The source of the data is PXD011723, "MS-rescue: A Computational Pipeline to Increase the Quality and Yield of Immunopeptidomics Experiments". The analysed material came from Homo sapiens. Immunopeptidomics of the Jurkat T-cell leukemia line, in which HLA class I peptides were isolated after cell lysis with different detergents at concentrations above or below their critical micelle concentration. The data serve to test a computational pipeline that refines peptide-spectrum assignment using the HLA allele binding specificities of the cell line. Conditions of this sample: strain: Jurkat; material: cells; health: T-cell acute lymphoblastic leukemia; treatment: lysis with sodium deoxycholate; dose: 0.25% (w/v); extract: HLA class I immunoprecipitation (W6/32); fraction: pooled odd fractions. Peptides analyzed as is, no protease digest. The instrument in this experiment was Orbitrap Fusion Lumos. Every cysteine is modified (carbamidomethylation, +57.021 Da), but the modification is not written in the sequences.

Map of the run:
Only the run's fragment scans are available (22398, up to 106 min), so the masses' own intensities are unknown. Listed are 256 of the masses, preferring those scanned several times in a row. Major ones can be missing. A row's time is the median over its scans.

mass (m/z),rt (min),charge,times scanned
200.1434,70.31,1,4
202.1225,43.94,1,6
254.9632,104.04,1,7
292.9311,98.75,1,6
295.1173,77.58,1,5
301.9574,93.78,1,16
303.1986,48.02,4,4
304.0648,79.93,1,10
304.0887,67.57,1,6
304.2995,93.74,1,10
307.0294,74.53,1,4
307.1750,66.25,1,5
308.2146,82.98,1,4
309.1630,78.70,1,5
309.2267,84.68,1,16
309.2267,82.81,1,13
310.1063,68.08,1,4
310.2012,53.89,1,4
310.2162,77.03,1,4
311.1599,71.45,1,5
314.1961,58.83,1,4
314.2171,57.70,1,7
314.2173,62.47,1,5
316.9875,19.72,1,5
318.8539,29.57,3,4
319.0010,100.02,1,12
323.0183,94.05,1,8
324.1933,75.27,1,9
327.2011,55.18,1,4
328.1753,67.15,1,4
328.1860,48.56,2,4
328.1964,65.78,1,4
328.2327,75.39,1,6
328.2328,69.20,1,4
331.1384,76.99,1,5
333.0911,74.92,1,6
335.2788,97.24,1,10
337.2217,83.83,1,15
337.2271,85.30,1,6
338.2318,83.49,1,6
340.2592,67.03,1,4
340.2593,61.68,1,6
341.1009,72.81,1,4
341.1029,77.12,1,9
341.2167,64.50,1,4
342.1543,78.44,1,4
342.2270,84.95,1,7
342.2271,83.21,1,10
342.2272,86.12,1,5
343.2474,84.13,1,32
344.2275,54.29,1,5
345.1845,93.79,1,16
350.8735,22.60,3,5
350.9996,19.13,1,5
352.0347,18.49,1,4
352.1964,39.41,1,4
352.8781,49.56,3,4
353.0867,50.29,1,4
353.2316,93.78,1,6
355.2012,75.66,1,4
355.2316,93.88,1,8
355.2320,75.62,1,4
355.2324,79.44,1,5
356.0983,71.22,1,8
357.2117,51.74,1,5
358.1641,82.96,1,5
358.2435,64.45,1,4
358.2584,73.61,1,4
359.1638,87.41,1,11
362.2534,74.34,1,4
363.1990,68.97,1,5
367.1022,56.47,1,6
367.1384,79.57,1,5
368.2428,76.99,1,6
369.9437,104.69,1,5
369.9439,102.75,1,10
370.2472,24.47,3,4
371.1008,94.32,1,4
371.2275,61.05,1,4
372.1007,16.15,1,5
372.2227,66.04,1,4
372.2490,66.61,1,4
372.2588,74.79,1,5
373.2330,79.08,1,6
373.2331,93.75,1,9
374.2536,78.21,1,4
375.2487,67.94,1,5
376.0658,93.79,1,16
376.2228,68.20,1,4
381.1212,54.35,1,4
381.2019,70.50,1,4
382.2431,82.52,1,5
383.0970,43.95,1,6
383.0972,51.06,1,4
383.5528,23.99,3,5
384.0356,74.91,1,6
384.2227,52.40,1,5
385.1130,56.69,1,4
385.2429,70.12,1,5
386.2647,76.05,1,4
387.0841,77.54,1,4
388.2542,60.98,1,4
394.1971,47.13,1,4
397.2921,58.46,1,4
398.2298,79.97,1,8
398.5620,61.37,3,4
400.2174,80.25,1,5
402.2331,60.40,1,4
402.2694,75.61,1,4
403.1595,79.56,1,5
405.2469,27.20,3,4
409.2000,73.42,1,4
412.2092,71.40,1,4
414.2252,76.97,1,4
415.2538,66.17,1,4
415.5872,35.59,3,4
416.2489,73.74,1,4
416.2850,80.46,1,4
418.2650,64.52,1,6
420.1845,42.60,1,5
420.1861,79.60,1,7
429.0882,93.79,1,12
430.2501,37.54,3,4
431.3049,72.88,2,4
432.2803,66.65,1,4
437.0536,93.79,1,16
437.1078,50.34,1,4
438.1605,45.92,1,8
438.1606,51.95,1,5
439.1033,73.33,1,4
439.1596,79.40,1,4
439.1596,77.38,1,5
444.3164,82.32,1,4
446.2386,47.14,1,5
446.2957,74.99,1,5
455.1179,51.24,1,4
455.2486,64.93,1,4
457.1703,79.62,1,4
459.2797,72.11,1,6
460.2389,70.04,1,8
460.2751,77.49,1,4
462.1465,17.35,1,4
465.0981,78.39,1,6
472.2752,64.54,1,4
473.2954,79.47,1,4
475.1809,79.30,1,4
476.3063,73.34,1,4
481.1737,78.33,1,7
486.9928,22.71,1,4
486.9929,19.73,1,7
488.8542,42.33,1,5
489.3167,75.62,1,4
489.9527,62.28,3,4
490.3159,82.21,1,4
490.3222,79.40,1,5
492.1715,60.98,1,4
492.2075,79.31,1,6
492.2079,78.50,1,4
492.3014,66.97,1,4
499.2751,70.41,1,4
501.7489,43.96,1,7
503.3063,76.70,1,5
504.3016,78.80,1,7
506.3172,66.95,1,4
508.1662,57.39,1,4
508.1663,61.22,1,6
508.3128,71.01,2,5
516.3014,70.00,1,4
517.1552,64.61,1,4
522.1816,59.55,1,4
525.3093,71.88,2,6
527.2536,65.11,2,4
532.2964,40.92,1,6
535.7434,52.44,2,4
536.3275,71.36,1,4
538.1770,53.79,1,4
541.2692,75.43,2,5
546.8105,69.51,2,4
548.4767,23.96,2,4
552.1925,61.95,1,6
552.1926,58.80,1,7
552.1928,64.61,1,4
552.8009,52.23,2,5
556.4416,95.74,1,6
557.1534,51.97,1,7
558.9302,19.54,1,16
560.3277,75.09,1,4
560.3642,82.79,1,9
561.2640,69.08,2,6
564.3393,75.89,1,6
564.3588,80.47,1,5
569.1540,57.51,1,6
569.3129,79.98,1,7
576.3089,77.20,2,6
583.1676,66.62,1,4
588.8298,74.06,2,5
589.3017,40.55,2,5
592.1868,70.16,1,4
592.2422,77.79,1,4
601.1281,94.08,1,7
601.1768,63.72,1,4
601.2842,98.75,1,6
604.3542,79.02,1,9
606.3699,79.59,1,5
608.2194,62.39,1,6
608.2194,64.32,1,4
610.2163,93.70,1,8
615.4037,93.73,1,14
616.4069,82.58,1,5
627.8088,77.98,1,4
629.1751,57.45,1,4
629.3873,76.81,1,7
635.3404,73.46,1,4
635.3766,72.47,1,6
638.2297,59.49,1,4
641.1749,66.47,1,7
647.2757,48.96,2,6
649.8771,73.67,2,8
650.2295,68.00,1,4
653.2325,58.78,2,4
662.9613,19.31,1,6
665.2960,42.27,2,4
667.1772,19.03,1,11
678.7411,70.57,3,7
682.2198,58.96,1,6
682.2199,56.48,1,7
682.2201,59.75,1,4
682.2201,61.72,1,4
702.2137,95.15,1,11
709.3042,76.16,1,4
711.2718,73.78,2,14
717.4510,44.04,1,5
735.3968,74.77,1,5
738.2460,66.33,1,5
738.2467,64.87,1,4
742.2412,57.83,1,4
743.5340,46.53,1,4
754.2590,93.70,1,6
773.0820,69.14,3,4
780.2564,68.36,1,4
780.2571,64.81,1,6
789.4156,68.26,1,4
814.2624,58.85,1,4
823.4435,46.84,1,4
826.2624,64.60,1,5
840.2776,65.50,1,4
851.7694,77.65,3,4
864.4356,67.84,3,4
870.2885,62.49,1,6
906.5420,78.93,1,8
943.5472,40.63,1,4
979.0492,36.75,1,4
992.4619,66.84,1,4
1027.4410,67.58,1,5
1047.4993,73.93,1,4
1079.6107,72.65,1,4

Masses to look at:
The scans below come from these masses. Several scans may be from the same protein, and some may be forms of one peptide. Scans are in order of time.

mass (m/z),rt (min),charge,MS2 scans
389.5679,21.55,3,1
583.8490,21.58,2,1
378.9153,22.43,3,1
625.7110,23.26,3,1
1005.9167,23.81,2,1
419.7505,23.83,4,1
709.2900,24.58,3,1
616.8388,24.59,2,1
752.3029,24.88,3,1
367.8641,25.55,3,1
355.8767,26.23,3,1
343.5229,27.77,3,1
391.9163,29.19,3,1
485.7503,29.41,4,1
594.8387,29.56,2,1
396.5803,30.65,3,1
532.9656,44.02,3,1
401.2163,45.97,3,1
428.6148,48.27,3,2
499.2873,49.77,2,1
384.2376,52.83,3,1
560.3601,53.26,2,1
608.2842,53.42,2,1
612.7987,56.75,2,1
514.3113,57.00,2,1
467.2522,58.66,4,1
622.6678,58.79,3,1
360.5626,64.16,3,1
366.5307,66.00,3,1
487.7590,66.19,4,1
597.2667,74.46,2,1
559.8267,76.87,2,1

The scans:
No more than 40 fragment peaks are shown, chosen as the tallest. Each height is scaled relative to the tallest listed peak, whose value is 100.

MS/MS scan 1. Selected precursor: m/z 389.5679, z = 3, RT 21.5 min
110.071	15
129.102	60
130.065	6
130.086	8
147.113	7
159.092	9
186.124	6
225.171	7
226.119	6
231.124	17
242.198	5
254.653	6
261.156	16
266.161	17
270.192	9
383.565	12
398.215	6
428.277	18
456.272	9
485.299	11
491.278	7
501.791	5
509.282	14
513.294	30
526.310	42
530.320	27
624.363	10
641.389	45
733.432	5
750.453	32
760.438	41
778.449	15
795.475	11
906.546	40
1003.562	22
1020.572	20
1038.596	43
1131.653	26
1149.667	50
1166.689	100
Best candidate: RLWGKHKNK
ID confidence: 99%
Source protein: ETS-related transcription factor Elf-1 (ELF1, P32519)
Marked peaks:
1166.69 → p+
129.10 → y1-H2O+
641.39 → b5+
526.31 → y4+
760.44 → b6-H2O+
906.55 → b7+
750.45 → a6+
513.29 → b4+
1003.56 → b8-NH3+
428.28 → a3+
266.16 → internal-KH
261.16 → y2+
778.45 → b6+
110.07 → immonium H
509.28 → y4-NH3+
383.57 → p-H2O+++
485.30 → a4+
624.36 → b5-NH3+
270.19 → b2+
456.27 → b3+
159.09 → immonium W
130.09 → y1-NH3+
147.11 → y1+
186.12 → internal-GK
242.20 → a2+
501.79 → b8-H2O++

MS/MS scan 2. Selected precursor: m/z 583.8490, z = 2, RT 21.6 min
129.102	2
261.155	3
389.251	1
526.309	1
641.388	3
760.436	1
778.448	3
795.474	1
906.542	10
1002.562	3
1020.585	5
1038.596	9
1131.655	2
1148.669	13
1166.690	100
The same neutral mass as scan 1, in a different charge state and at about the same time. Recurring here: scan 1's b5+, b6+, b7+, y2+ and y4+.
Best candidate: RLWGKHKNK
ID confidence: 99%
Source protein: ETS-related transcription factor Elf-1 (ELF1, P32519)
Marked peaks:
1166.69 → p+
906.54 → b7+
1020.59 → b8+
778.45 → b6+
261.16 → y2+
641.39 → b5+
129.10 → y1-H2O+
760.44 → b6-H2O+
389.25 → y3+
526.31 → y4+

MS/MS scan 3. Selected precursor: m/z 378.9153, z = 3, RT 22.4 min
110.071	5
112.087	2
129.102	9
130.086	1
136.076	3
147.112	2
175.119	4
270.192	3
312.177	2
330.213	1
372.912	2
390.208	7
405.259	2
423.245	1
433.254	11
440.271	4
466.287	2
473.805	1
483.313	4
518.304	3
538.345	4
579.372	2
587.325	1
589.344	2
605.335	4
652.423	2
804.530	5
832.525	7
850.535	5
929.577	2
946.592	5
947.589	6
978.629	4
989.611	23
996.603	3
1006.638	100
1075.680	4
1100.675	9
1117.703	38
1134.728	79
Best candidate: RLGRLVHRK
ID confidence: 90%
Source protein: Large ribosomal subunit protein eL8 (RPL7A, P62424)
Marked peaks:
1134.73 → p+
129.10 → y1-H2O+
832.53 → b7+
804.53 → a7+
110.07 → immonium H
483.31 → b4+
978.63 → y8+
440.27 → y3+
270.19 → b2+
579.37 → b5-NH3+
466.29 → b4-NH3+
652.42 → y5+
112.09 → immonium R-NH3
372.91 → p-H2O+++
147.11 → y1+
423.25 → y3-NH3+
130.09 → y1-NH3+

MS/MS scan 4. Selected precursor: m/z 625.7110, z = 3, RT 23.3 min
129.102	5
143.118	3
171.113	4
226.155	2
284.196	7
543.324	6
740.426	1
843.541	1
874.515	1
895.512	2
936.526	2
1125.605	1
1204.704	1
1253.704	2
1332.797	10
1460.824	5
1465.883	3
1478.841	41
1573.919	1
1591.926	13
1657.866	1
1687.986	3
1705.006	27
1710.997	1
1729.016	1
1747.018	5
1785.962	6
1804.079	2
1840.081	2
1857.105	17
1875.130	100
Best candidate: AVLLPKKTESHKPGKNK
ID confidence: 99%
Source protein: Histone H2A type 2-B (H2AC21, Q8IUE6)
Marked peaks:
1478.84 → y13+
1705.01 → y15+
1591.93 → y14+
1332.80 → b12+
284.20 → b3+
543.32 → y5+
129.10 → y1-H2O+
1460.82 → y13-H2O+
171.11 → b2+
143.12 → a2+
1687.99 → y15-NH3+
895.51 → y8+
1804.08 → y16+
226.16 → internal-PK
1253.70 → y11+
1729.02 → b16+
1125.61 → y10+
1204.70 → b11+
1711.00 → b16-H2O+
1573.92 → y14-H2O+

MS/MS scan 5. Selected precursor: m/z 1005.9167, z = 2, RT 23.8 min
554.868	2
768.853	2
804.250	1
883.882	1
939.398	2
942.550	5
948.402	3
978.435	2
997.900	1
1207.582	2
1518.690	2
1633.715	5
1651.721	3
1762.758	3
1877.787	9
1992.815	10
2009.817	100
Best candidate: DEDDDVDTKKQKTDEDD
ID confidence: 99%
Source protein: Prothymosin alpha (PTMA, P06454)
Marked peaks:
1877.79 → b16+
1633.72 → b14+
948.40 → y16++
1651.72 → y14+
1762.76 → b15+
1207.58 → y10+
1518.69 → b13+
978.44 → y8+
939.40 → b16++
768.85 → y13++
804.25 → b7+
883.88 → y15++

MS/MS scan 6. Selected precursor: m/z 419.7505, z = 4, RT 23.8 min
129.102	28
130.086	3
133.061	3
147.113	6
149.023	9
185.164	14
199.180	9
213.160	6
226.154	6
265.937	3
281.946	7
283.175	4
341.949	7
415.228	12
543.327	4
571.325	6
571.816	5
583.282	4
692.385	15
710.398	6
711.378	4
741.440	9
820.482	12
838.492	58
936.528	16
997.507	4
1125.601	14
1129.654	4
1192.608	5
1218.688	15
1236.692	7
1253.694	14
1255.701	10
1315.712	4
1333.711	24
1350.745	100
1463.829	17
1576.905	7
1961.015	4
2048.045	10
Best candidate: VLLPKKTESHKPGKN
ID confidence: 99%
Source protein: Histone H2A type 2-B (H2AC21, Q8IUE6)
Marked peaks:
1350.75 → y12+
838.49 → p++
1333.71 → y12-NH3+
1463.83 → y13+
1253.69 → y11+
185.16 → a2+
1125.60 → y10+
415.23 → y4+
1576.91 → y14+
213.16 → b2+
226.15 → internal-PK
543.33 → y5+
283.18 → internal-KPG
997.51 → y9+
133.06 → y1+

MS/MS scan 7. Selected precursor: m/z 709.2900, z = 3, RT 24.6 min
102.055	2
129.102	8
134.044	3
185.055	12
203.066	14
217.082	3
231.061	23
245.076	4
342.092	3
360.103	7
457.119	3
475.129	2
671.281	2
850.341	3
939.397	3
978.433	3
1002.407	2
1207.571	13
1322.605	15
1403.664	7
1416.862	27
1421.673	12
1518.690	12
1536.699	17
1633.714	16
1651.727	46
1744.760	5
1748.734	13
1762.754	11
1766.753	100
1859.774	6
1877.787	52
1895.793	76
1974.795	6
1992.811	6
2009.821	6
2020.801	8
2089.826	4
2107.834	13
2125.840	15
Relative to scan 5, this peptide measures about 115.03 Da heavier. Shared peaks include that scan's y8+, y10+ and y14+. Shifted by that mass: scan 5's b13+ to 1633.71 (b14+ here), b14+ to 1748.73 (b15+ here), b15+ to 1877.79 (b16+ here), b16+ to 1992.81 (b17+ here).
Best candidate: DDEDDDVDTKKQKTDEDD
ID confidence: 99%
Source protein: Prothymosin alpha (PTMA, P06454)
Marked peaks:
1766.75 → y15+
1895.79 → y16+
1877.79 → b16+
1651.73 → y14+
231.06 → b2+
1536.70 → y13+
1633.71 → b14+
2125.84 → p+
1322.61 → y11+
203.07 → a2+
1748.73 → b15+
1207.57 → y10+
1421.67 → y12+
1518.69 → y13-H2O+
1403.66 → y12-H2O+
360.10 → b3+
1992.81 → b17+
1974.80 → b17-H2O+
1859.77 → b16-H2O+
245.08 → internal-DE
134.04 → y1+
978.43 → y8+
457.12 → b4-H2O+
217.08 → internal-DT
939.40 → b16++
850.34 → y7+
342.09 → b3-H2O+
102.06 → immonium E
475.13 → b4+

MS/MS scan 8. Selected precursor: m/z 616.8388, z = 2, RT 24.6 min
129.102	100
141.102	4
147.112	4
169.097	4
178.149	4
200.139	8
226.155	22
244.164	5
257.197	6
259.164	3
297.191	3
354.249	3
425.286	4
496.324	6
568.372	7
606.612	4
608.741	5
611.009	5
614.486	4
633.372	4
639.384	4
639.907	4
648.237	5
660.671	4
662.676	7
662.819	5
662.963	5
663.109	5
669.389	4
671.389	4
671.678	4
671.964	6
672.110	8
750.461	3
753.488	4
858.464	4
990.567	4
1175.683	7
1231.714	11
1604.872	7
Best candidate: none found

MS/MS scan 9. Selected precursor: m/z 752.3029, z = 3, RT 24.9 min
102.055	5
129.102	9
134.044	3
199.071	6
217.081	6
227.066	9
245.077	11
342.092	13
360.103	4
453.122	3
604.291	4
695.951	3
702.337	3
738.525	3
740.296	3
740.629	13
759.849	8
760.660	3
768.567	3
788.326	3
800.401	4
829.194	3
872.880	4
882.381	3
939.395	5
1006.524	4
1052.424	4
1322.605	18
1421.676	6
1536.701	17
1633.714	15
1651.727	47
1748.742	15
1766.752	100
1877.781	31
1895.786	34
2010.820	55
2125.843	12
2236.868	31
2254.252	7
Compared with scan 7, the neutral mass is about 129.04 Da heavier. The peaks in common include that scan's y1+, y11+, y12+, y13+, y14+, y15+ and y16+. Shifted by that mass: that scan's b2+ to 360.10 (b3+ here), b15+ to 1877.78 (b16+ here).
Best candidate: EDDEDDDVDTKKQKTDEDD
ID confidence: 99%
Source protein: Prothymosin alpha (PTMA, P06454)
Marked peaks:
1766.75 → y15+
2010.82 → y17+
1651.73 → y14+
1895.79 → y16+
1877.78 → b16+
1322.61 → y11+
1536.70 → y13+
1633.71 → y14-H2O+
1748.74 → y15-H2O+
342.09 → b3-H2O+
2125.84 → y18+
245.08 → b2+
227.07 → b2-H2O+
759.85 → y13-H2O++
217.08 → a2+
1421.68 → y12+
102.06 → a1+
939.40 → b16++
604.29 → y10++
1052.42 → b18-H2O++
872.88 → b15-H2O++
360.10 → b3+
134.04 → y1+
702.34 → y12-H2O++

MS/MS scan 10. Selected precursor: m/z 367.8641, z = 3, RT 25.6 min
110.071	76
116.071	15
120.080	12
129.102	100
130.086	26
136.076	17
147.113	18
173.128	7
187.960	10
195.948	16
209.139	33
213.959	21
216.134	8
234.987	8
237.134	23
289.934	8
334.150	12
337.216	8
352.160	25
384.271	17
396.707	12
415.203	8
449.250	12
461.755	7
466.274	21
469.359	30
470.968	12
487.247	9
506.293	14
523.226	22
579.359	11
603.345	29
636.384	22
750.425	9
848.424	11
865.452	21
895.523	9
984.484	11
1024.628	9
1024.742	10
Best candidate: HVDNGIRYK
ID confidence: 99%
Source protein: tRNA wybutosine-synthesizing protein 2 homolog (TRMT12, Q53H54)
Marked peaks:
129.10 → y1-H2O+
110.07 → immonium H
209.14 → a2+
130.09 → y1-NH3+
352.16 → b3+
237.13 → b2+
523.23 → b5+
636.38 → y5+
466.27 → y3+
865.45 → y7+
147.11 → y1+
136.08 → immonium Y
396.71 → b7++
334.15 → b3-H2O+
449.25 → y3-NH3+
848.42 → y7-NH3+
579.36 → y4+
750.43 → y6+

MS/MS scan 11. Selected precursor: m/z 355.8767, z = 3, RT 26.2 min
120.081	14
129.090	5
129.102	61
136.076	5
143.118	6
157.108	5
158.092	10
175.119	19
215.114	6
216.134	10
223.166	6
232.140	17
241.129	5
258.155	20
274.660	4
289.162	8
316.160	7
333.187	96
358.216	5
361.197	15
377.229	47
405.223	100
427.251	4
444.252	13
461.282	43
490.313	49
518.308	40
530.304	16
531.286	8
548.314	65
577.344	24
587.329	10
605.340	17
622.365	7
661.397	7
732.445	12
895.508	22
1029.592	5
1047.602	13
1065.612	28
Best candidate: RTFLSKTGR
ID confidence: 99%
Source protein: G patch domain-containing protein 2-like (GPATCH2L, Q9NWQ4)
Marked peaks:
405.22 → b3+
333.19 → y3+
548.31 → y5+
490.31 → a4+
377.23 → a3+
461.28 → y4+
518.31 → b4+
1065.61 → p+
577.34 → a5+
258.16 → b2+
175.12 → y1+
232.14 → y2+
605.34 → b5+
530.30 → y5-H2O+
120.08 → immonium F
444.25 → y4-NH3+
587.33 → b5-H2O+
216.13 → internal-SK
158.09 → y1-NH3+
531.29 → y5-NH3+
316.16 → y3-NH3+
661.40 → y6+
215.11 → y2-NH3+
358.22 → b6-H2O++
157.11 → y1-H2O+
241.13 → b2-NH3+
274.66 → y5++

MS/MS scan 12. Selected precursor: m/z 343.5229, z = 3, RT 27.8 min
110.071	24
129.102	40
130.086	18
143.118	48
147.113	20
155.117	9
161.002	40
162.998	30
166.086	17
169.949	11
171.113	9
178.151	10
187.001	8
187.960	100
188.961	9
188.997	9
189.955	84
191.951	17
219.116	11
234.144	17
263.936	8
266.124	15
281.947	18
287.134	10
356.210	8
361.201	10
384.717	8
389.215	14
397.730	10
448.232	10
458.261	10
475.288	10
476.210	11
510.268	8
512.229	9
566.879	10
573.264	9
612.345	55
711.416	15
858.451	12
Best candidate: AVM[+15.9949]VHQLSK
ID confidence: 99%
Source protein: Catenin beta-1 (CTNNB1, P35222)
Marked peaks:
612.35 → y5+
143.12 → a2+
129.10 → y1-H2O+
110.07 → immonium H
147.11 → y1+
130.09 → y1-NH3+
234.14 → y2+
711.42 → y6+
858.45 → y7+
475.29 → y4+
458.26 → y4-NH3+
171.11 → b2+
512.23 → internal-M[+15.9949]VHQ
356.21 → y6++

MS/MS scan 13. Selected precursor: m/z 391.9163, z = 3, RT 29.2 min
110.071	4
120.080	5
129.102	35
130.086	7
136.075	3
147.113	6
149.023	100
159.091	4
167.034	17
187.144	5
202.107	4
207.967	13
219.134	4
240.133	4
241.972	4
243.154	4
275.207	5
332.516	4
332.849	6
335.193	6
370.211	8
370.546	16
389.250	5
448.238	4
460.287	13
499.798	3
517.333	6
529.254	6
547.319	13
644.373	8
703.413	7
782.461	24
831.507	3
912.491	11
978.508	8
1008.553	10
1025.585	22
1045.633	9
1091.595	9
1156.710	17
Best candidate: KTLKWLEKK
ID confidence: 90%
Source protein: Ribonuclease H2 subunit B (RNASEH2B, Q5TBB1)
Marked peaks:
129.10 → y1-H2O+
1045.63 → y8+
703.41 → y5+
130.09 → y1-NH3+
517.33 → y4+
147.11 → y1+
275.21 → y2+
159.09 → immonium W
831.51 → y6+

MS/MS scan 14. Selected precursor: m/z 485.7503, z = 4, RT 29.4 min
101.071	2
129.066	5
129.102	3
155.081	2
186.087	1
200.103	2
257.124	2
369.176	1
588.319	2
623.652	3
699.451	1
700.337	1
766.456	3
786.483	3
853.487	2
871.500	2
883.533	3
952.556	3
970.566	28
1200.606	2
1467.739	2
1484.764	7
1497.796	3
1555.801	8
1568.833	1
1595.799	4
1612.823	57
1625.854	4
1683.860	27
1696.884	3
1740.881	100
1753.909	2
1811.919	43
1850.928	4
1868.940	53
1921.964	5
Best candidate: AGAGAGAGARGGAAAGVEARARD
ID confidence: 90%
Source protein: Mitochondrial carrier homolog 1 (MTCH1, Q9NZJ7)
Marked peaks:
1740.88 → y20+
1612.82 → y18+
1868.94 → y22+
1811.92 → y21+
1683.86 → y19+
1555.80 → y17+
1484.76 → y16+
129.07 → b2+
1850.93 → y22-H2O+
1595.80 → y18-NH3+
623.65 → y22+++
588.32 → y5+
1467.74 → y16-NH3+
1200.61 → y13+
101.07 → a2+
257.12 → b4+
200.10 → b3+
700.34 → y6-NH3+
186.09 → internal-GAG

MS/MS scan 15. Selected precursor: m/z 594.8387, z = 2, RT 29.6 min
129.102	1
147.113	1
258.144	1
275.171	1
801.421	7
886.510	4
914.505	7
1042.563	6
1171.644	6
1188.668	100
Best candidate: RLSGVSSNIQK
ID confidence: 90%
Source protein: Rho GTPase-activating protein 30 (ARHGAP30, Q7Z6I6)
Marked peaks:
1188.67 → p+
914.51 → b9+
801.42 → b8+
1042.56 → b10+
886.51 → a9+
129.10 → y1-H2O+
258.14 → y2-NH3+
275.17 → y2+
147.11 → y1+

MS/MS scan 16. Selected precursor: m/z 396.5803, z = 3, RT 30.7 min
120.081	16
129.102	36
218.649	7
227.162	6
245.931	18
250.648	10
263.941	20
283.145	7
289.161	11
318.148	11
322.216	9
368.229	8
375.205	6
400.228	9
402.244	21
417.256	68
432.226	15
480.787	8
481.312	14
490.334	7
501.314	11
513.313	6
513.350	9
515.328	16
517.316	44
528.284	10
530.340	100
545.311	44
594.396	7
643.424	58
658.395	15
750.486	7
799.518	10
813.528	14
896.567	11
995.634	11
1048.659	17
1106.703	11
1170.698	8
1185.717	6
Best candidate: KVM[+15.9949]GILINRK
ID confidence: 99%
Source protein: Serine/threonine-protein phosphatase 6 regulatory subunit 1 (PPP6R1, Q9UPN7)
Marked peaks:
530.34 → y4+
417.26 → y3+
643.42 → y5+
545.31 → b5+
517.32 → a5+
129.10 → y1-H2O+
658.40 → b6+
432.23 → b4+
813.53 → y7+
481.31 → b5-CH4SO+
995.63 → y9-CH4SO+
896.57 → y8-CH4SO+
318.15 → internal-M[+15.9949]GI
528.28 → b5-NH3+
400.23 → y3-NH3+
322.22 → y5++
480.79 → y8++
368.23 → b4-CH4SO+
594.40 → b6-CH4SO+
513.31 → y4-NH3+
375.21 → b3+

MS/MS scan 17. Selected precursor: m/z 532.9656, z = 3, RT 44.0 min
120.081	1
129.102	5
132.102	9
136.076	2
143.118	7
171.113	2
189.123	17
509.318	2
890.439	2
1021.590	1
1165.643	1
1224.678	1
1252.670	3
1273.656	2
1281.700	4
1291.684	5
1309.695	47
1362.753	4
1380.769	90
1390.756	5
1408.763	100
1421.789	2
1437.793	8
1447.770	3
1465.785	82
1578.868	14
Best candidate: APRAIPTTGRGSSGVGL
ID confidence: 90%
Source protein: DNA replication licensing factor MCM3 (MCM3, P25205)
Marked peaks:
1408.76 → b15+
1380.77 → a15+
1465.79 → b16+
1309.70 → b14+
189.12 → y2+
132.10 → y1+
1437.79 → a16+
1390.76 → b15-H2O+
1291.68 → b14-H2O+
1281.70 → a14+
1447.77 → b16-H2O+
1252.67 → b13+
509.32 → b5+
171.11 → y2-H2O+
1224.68 → a13+
1021.59 → b10+
1165.64 → b12+

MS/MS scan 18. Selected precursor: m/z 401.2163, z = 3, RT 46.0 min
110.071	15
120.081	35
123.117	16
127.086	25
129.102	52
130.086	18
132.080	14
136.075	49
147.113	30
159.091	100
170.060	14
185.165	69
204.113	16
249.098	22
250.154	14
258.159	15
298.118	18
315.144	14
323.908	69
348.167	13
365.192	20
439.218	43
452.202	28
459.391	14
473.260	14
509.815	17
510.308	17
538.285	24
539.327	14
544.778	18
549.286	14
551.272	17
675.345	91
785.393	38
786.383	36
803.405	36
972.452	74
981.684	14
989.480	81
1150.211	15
Best candidate: IVWQHVYEK
ID confidence: 99%
Source protein: RAC-alpha serine/threonine-protein kinase (AKT1, P31749)
Marked peaks:
159.09 → immonium W
675.35 → y5+
989.48 → y7+
972.45 → y7-NH3+
185.17 → a2+
129.10 → y1-H2O+
136.08 → immonium Y
439.22 → y3+
785.39 → y6-H2O+
803.41 → y6+
786.38 → y6-NH3+
147.11 → y1+
452.20 → internal-WQH
538.29 → y4+
365.19 → internal-QHV
544.78 → y8++
130.09 → y1-NH3+
551.27 → internal-VWQH
110.07 → immonium H
315.14 → internal-WQ

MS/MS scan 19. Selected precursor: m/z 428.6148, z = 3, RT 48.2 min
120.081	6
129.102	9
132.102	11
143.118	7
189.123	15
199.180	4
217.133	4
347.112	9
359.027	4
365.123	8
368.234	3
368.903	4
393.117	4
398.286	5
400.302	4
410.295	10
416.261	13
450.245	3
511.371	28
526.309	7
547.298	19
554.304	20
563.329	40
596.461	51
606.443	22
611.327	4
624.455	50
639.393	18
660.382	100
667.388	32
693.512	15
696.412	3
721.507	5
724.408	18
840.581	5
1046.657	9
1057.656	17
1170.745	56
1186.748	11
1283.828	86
Best candidate: LIRKLPFQRL
ID confidence: 98%
Source protein: Histone H3.1 (H3C1, P68431) (or a close relative)
Marked peaks:
660.38 → y5+
1283.83 → p+
1170.75 → y9+
596.46 → a5+
624.46 → b5+
563.33 → y4+
511.37 → b4+
606.44 → b5-H2O+
1057.66 → y8+
693.51 → a6+
416.26 → y3+
132.10 → y1+
120.08 → immonium F
721.51 → b6+
398.29 → internal-IRK
199.18 → a2+

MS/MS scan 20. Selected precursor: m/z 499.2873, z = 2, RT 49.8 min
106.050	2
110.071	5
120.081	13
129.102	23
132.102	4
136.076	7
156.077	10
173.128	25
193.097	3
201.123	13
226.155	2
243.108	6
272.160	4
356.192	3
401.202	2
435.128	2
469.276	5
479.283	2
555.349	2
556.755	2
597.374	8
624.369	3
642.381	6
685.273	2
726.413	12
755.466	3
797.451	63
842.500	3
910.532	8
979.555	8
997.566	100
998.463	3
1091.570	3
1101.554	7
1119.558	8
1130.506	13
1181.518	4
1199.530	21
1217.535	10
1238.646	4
Best candidate: SLAEKLLSH
ID confidence: 99%
Source protein: Ankyrin repeat domain-containing protein 20B (ANKRD20A8P, Q5CZ79) (or a close relative)
Marked peaks:
997.57 → p+
797.45 → y7+
173.13 → a2+
201.12 → b2+
726.41 → y6+
156.08 → y1+
910.53 → y8+
597.37 → y5+
243.11 → y2+
642.38 → b6+
110.07 → immonium H
469.28 → y4+
272.16 → b3+
842.50 → b8+
356.19 → y3+
755.47 → b7+
624.37 → b6-H2O+
401.20 → b4+

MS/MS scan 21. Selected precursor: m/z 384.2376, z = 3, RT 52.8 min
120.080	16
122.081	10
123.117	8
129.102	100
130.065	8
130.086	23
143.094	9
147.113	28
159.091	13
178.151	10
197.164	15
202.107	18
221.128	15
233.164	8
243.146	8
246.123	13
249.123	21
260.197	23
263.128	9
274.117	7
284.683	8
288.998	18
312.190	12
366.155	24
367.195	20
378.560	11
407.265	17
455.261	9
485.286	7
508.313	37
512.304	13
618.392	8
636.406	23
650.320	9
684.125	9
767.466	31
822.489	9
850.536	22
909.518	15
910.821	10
Best candidate: KISWKTFLK
ID confidence: 99%
Source protein: THO complex subunit 1 (THOC1, Q96FV9)
Marked peaks:
129.10 → y1-H2O+
508.31 → y4+
147.11 → y1+
130.09 → y1-NH3+
636.41 → y5+
260.20 → y2+
407.27 → y3+
120.08 → immonium F
909.52 → y7+
159.09 → immonium W
312.19 → b3-NH3+
378.56 → p-NH3+++
455.26 → y7++
822.49 → y6+
618.39 → y5-H2O+

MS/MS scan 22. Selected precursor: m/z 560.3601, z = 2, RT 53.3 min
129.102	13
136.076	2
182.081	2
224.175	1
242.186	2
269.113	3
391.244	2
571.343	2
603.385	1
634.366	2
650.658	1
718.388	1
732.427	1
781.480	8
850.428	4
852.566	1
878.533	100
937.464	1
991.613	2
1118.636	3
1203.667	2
Best candidate: KLPPLPVVEK
ID confidence: 90%
Source protein: Double-stranded RNA-binding protein Staufen homolog 2 (STAU2, Q9NUL3)
Marked peaks:
878.53 → y8+
129.10 → y1-H2O+
781.48 → y7+
571.34 → y5+
242.19 → b2+
991.61 → y9+
391.24 → y7++
603.39 → internal-PPLPVV
224.18 → b2-H2O+

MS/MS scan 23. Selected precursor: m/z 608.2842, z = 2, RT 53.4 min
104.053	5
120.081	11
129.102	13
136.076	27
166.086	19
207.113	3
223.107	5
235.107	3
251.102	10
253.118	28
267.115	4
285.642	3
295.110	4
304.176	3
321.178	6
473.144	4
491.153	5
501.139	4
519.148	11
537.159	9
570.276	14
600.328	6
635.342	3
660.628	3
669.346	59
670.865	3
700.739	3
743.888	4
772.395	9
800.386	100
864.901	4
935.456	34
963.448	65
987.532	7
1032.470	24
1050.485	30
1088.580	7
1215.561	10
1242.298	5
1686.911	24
Best candidate: FRHEVMYSF
ID confidence: 99%
Source protein: Ubiquitin carboxyl-terminal hydrolase 20 (USP20, Q9Y2K6)
Marked peaks:
800.39 → b6+
963.45 → b7+
669.35 → b5+
935.46 → a7+
1050.49 → b8+
253.12 → y2+
136.08 → immonium Y
1032.47 → b8-H2O+
166.09 → y1+
570.28 → b4+
120.08 → immonium F
1215.56 → p+
251.10 → internal-YS
772.40 → a6+
104.05 → immonium M
223.11 → internal-YS-CO
295.11 → internal-MY
267.12 → internal-MY-CO
235.11 → y2-H2O+
285.64 → b4++
304.18 → b2+

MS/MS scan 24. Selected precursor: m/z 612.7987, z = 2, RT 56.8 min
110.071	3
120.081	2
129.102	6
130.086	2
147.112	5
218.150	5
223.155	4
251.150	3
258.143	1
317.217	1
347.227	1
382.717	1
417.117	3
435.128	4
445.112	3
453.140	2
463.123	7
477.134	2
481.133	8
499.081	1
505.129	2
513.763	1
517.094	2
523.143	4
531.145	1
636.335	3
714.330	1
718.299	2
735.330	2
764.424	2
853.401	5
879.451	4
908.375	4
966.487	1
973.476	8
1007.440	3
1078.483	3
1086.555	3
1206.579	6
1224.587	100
Best candidate: not identified

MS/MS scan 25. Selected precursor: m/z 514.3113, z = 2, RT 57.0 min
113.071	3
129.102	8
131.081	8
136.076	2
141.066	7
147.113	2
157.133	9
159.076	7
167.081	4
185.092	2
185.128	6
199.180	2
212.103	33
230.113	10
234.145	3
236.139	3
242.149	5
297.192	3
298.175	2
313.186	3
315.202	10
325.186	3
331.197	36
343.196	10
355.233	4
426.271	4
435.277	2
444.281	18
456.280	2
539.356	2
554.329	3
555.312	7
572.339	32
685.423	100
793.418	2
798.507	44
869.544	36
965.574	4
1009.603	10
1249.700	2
Best candidate: GTAIIQLPSK
ID confidence: 99%
Source protein: Large ribosomal subunit protein uL2m (MRPL2, Q5T653)
Marked peaks:
685.42 → y6+
798.51 → y7+
869.54 → y8+
331.20 → y3+
212.10 → b3-H2O+
572.34 → y5+
444.28 → y4+
230.11 → b3+
315.20 → a4+
343.20 → b4+
157.13 → internal-AI-CO
129.10 → y1-H2O+
131.08 → a2+
159.08 → b2+
141.07 → b2-H2O+
555.31 → y5-NH3+
185.13 → internal-AI
242.15 → internal-IQ
355.23 → internal-IIQ
426.27 → y4-H2O+
167.08 → internal-PS-H2O
325.19 → b4-H2O+
234.15 → y2+
554.33 → y5-H2O+
313.19 → y3-H2O+
456.28 → b5+
147.11 → y1+
185.09 → internal-PS
298.18 → internal-LPS
435.28 → y8++

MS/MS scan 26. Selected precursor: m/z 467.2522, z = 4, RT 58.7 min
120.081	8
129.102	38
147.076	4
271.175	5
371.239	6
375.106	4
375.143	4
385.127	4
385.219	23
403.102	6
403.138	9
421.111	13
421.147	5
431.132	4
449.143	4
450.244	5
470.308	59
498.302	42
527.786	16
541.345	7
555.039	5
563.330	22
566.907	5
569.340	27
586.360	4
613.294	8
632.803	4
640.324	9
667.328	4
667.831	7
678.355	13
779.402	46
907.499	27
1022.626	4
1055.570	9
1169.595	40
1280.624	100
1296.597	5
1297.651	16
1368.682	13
Best candidate: VREIAQDFKTDLRFQ
ID confidence: 99%
Source protein: Histone H3.1 (H3C1, P68431) (or a close relative)
Marked peaks:
1280.62 → y10-NH3+
470.31 → a4+
779.40 → y6+
498.30 → b4+
1169.60 → y9+
907.50 → y7+
569.34 → b5+
385.22 → b3+
563.33 → y4+
1297.65 → y10+
527.79 → y8++
1368.68 → y11+
678.36 → y5+
640.32 → y10-H2O++
120.08 → b2-NH3++
541.35 → a5+
450.24 → y3+
147.08 → y1+

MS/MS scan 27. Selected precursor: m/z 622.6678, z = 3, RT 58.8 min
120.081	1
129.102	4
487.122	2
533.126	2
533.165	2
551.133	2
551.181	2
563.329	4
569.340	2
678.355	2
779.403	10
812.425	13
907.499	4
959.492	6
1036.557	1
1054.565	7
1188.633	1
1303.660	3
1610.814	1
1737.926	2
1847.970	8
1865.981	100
The same neutral mass as scan 26, in a different charge state and at about the same time. Shared peaks include scan 26's b5+, y4+, y5+, y6+ and y7+.
Best candidate: VREIAQDFKTDLRFQ
ID confidence: 99%
Source protein: Histone H3.1 (H3C1, P68431) (or a close relative)
Marked peaks:
1865.98 → p+
812.43 → b7+
779.40 → y6+
1054.57 → y8+
959.49 → b8+
907.50 → y7+
563.33 → y4+
1303.66 → b11+
678.36 → y5+
569.34 → b5+
120.08 → b2-NH3++
1188.63 → b10+
1610.81 → y13+
1036.56 → y8-H2O+

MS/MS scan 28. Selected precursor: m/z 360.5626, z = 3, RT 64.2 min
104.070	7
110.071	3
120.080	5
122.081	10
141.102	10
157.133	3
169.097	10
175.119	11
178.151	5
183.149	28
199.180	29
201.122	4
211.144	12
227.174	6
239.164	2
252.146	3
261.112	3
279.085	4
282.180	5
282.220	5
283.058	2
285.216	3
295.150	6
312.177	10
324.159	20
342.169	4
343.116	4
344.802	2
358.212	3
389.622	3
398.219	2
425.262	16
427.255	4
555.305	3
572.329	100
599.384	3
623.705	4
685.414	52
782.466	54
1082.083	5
Best candidate: LIAPIFLHR
ID confidence: 99%
Source protein: Polycomb protein SUZ12 (SUZ12, Q15022)
Marked peaks:
572.33 → y4+
782.47 → y6+
685.41 → y5+
199.18 → a2+
183.15 → internal-PI-CO
425.26 → y3+
211.14 → internal-PI
175.12 → y1+
312.18 → y2+
169.10 → internal-AP
141.10 → internal-AP-CO
295.15 → y2-NH3+
227.17 → b2+
120.08 → immonium F
282.18 → internal-IAP
427.26 → y7++
555.31 → y4-NH3+
110.07 → immonium H
358.21 → internal-PIF
398.22 → internal-FLH

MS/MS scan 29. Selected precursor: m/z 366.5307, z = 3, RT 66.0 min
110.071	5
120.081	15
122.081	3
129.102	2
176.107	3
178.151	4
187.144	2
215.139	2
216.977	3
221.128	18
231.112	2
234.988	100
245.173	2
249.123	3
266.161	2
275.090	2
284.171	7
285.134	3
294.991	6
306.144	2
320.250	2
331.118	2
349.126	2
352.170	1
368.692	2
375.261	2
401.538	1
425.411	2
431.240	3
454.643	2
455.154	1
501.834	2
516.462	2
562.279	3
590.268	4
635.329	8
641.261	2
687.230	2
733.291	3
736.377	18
Best candidate: LTFTGFFHK
ID confidence: 99%
Source protein: Polycomb protein SUZ12 (SUZ12, Q15022)
Marked peaks:
736.38 → y6+
120.08 → immonium F
635.33 → y5+
284.17 → y2+
110.07 → immonium H
431.24 → y3+
266.16 → y2-H2O+
187.14 → a2+
215.14 → b2+
129.10 → y1-H2O+
306.14 → internal-FTG
368.69 → y6++

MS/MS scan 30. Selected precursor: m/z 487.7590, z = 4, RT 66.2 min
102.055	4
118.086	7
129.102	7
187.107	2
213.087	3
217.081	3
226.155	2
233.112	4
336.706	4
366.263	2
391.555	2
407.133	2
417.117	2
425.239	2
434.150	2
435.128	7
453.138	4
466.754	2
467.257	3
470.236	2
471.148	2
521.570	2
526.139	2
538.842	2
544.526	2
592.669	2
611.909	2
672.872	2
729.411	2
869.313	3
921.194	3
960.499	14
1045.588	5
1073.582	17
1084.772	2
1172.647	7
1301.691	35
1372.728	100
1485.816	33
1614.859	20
Best candidate: PKDRPSAAHIVEALETDV
ID confidence: 98%
Source protein: Lymphokine-activated killer T-cell-originated protein kinase (PBK, Q96KB5)
Marked peaks:
1372.73 → b13+
1301.69 → b12+
1485.82 → b14+
1614.86 → b15+
1073.58 → b10+
960.50 → b9+
118.09 → y1+
1172.65 → b11+
1045.59 → a10+
233.11 → y2+
102.06 → immonium E
217.08 → internal-TD
226.16 → b2+
391.56 → b11+++

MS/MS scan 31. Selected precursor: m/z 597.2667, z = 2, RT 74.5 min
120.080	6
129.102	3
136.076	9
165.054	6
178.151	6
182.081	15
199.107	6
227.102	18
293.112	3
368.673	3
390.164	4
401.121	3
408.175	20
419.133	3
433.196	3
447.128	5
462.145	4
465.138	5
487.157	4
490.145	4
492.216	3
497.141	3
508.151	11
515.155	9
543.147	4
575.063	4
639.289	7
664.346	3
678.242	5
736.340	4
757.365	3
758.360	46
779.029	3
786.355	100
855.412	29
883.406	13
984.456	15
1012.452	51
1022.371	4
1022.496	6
Best candidate: GYRDFFPEY
ID confidence: 99%
Source protein: M-phase inducer phosphatase 3 (CDC25C, P30307)
Marked peaks:
786.36 → b6+
1012.45 → b8+
758.36 → a6+
855.41 → a7+
408.18 → y3+
227.10 → internal-PE
984.46 → a8+
182.08 → y1+
883.41 → b7+
136.08 → immonium Y
639.29 → b5+
199.11 → internal-PE-CO
120.08 → immonium F
390.16 → y3-H2O+
293.11 → y2-H2O+
492.22 → b4+

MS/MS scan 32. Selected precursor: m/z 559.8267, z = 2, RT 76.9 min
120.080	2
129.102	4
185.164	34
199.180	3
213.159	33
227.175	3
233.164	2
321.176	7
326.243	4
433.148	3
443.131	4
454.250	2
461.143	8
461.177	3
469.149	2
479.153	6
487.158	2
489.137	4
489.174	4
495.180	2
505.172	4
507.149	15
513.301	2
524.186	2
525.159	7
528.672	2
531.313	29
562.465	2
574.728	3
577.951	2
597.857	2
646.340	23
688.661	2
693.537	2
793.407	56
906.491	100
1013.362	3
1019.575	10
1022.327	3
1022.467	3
Best candidate: VLLFDPISSK
ID confidence: 99%
Source protein: DDB1- and CUL4-associated factor 10 (DCAF10, Q5QP82)
Marked peaks:
906.49 → y8+
793.41 → y7+
185.16 → a2+
213.16 → b2+
531.31 → y5+
646.34 → y6+
1019.58 → y9+
321.18 → y3+
326.24 → b3+
129.10 → y1-H2O+
199.18 → internal-LL-CO
227.18 → internal-LL
513.30 → y5-H2O+
120.08 → immonium F

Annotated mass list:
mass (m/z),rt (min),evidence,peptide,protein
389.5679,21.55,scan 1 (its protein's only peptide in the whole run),RLWGKHKNK,ELF1 (rests on one peptide)
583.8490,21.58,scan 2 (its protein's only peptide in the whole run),RLWGKHKNK,ELF1 (rests on one peptide)
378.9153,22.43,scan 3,RLGRLVHRK,RPL7A
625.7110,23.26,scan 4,AVLLPKKTESHKPGKNK,H2AC21
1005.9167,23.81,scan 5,DEDDDVDTKKQKTDEDD,PTMA
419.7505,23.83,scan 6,VLLPKKTESHKPGKN,H2AC21
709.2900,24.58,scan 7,DDEDDDVDTKKQKTDEDD,PTMA
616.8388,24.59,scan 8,not assigned,-
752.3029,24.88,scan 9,EDDEDDDVDTKKQKTDEDD,PTMA
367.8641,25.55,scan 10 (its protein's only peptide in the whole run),HVDNGIRYK,TRMT12 (rests on one peptide)
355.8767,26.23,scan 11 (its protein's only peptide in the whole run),RTFLSKTGR,GPATCH2L (rests on one peptide)
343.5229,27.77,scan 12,AVM[+15.9949]VHQLSK,CTNNB1
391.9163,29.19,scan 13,KTLKWLEKK,RNASEH2B
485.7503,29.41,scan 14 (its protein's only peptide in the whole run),AGAGAGAGARGGAAAGVEARARD,MTCH1 (rests on one peptide)
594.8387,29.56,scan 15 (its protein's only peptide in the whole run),RLSGVSSNIQK,ARHGAP30 (rests on one peptide)
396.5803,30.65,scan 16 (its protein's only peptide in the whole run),KVM[+15.9949]GILINRK,PPP6R1 (rests on one peptide)
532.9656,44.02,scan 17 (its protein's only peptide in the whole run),APRAIPTTGRGSSGVGL,MCM3 (rests on one peptide)
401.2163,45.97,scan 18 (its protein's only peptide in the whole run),IVWQHVYEK,AKT1 (rests on one peptide)
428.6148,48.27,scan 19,LIRKLPFQRL,H3C1 (or a close relative)
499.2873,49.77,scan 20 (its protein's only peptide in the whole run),SLAEKLLSH,ANKRD20A8P (or a close relative) (rests on one peptide)
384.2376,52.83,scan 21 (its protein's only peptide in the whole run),KISWKTFLK,THOC1 (rests on one peptide)
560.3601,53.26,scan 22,KLPPLPVVEK,STAU2
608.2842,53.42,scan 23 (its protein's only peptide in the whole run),FRHEVMYSF,USP20 (rests on one peptide)
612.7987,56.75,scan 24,not assigned,-
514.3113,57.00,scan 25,GTAIIQLPSK,MRPL2
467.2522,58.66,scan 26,VREIAQDFKTDLRFQ,H3C1 (or a close relative)
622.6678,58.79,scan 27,VREIAQDFKTDLRFQ,H3C1 (or a close relative)
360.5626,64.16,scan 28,LIAPIFLHR,SUZ12
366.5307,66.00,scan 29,LTFTGFFHK,SUZ12
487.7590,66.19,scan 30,PKDRPSAAHIVEALETDV,PBK
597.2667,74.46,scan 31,GYRDFFPEY,CDC25C
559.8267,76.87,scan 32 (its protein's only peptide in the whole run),VLLFDPISSK,DCAF10 (rests on one peptide)

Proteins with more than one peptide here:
- Scans 4 and 6: 2 peptides of Histone H2A type 2-B (H2AC21, Q8IUE6). These scans cover residues 114-130 of its 130 residues.
- Scans 5, 7 and 9: 3 peptides of Prothymosin alpha (PTMA, P06454). These scans cover residues 93-111 of its 111 residues.
- Scans 19, 26 and 27: 2 peptides of Histone H3.1 (H3C1, P68431). These scans cover residues 62-86 of its 136 residues. Each could also come from a close relative.
- Scans 28 and 29: 2 peptides of Polycomb protein SUZ12 (SUZ12, Q15022). These scans cover residues 105-113 and 159-167 of its 739 residues.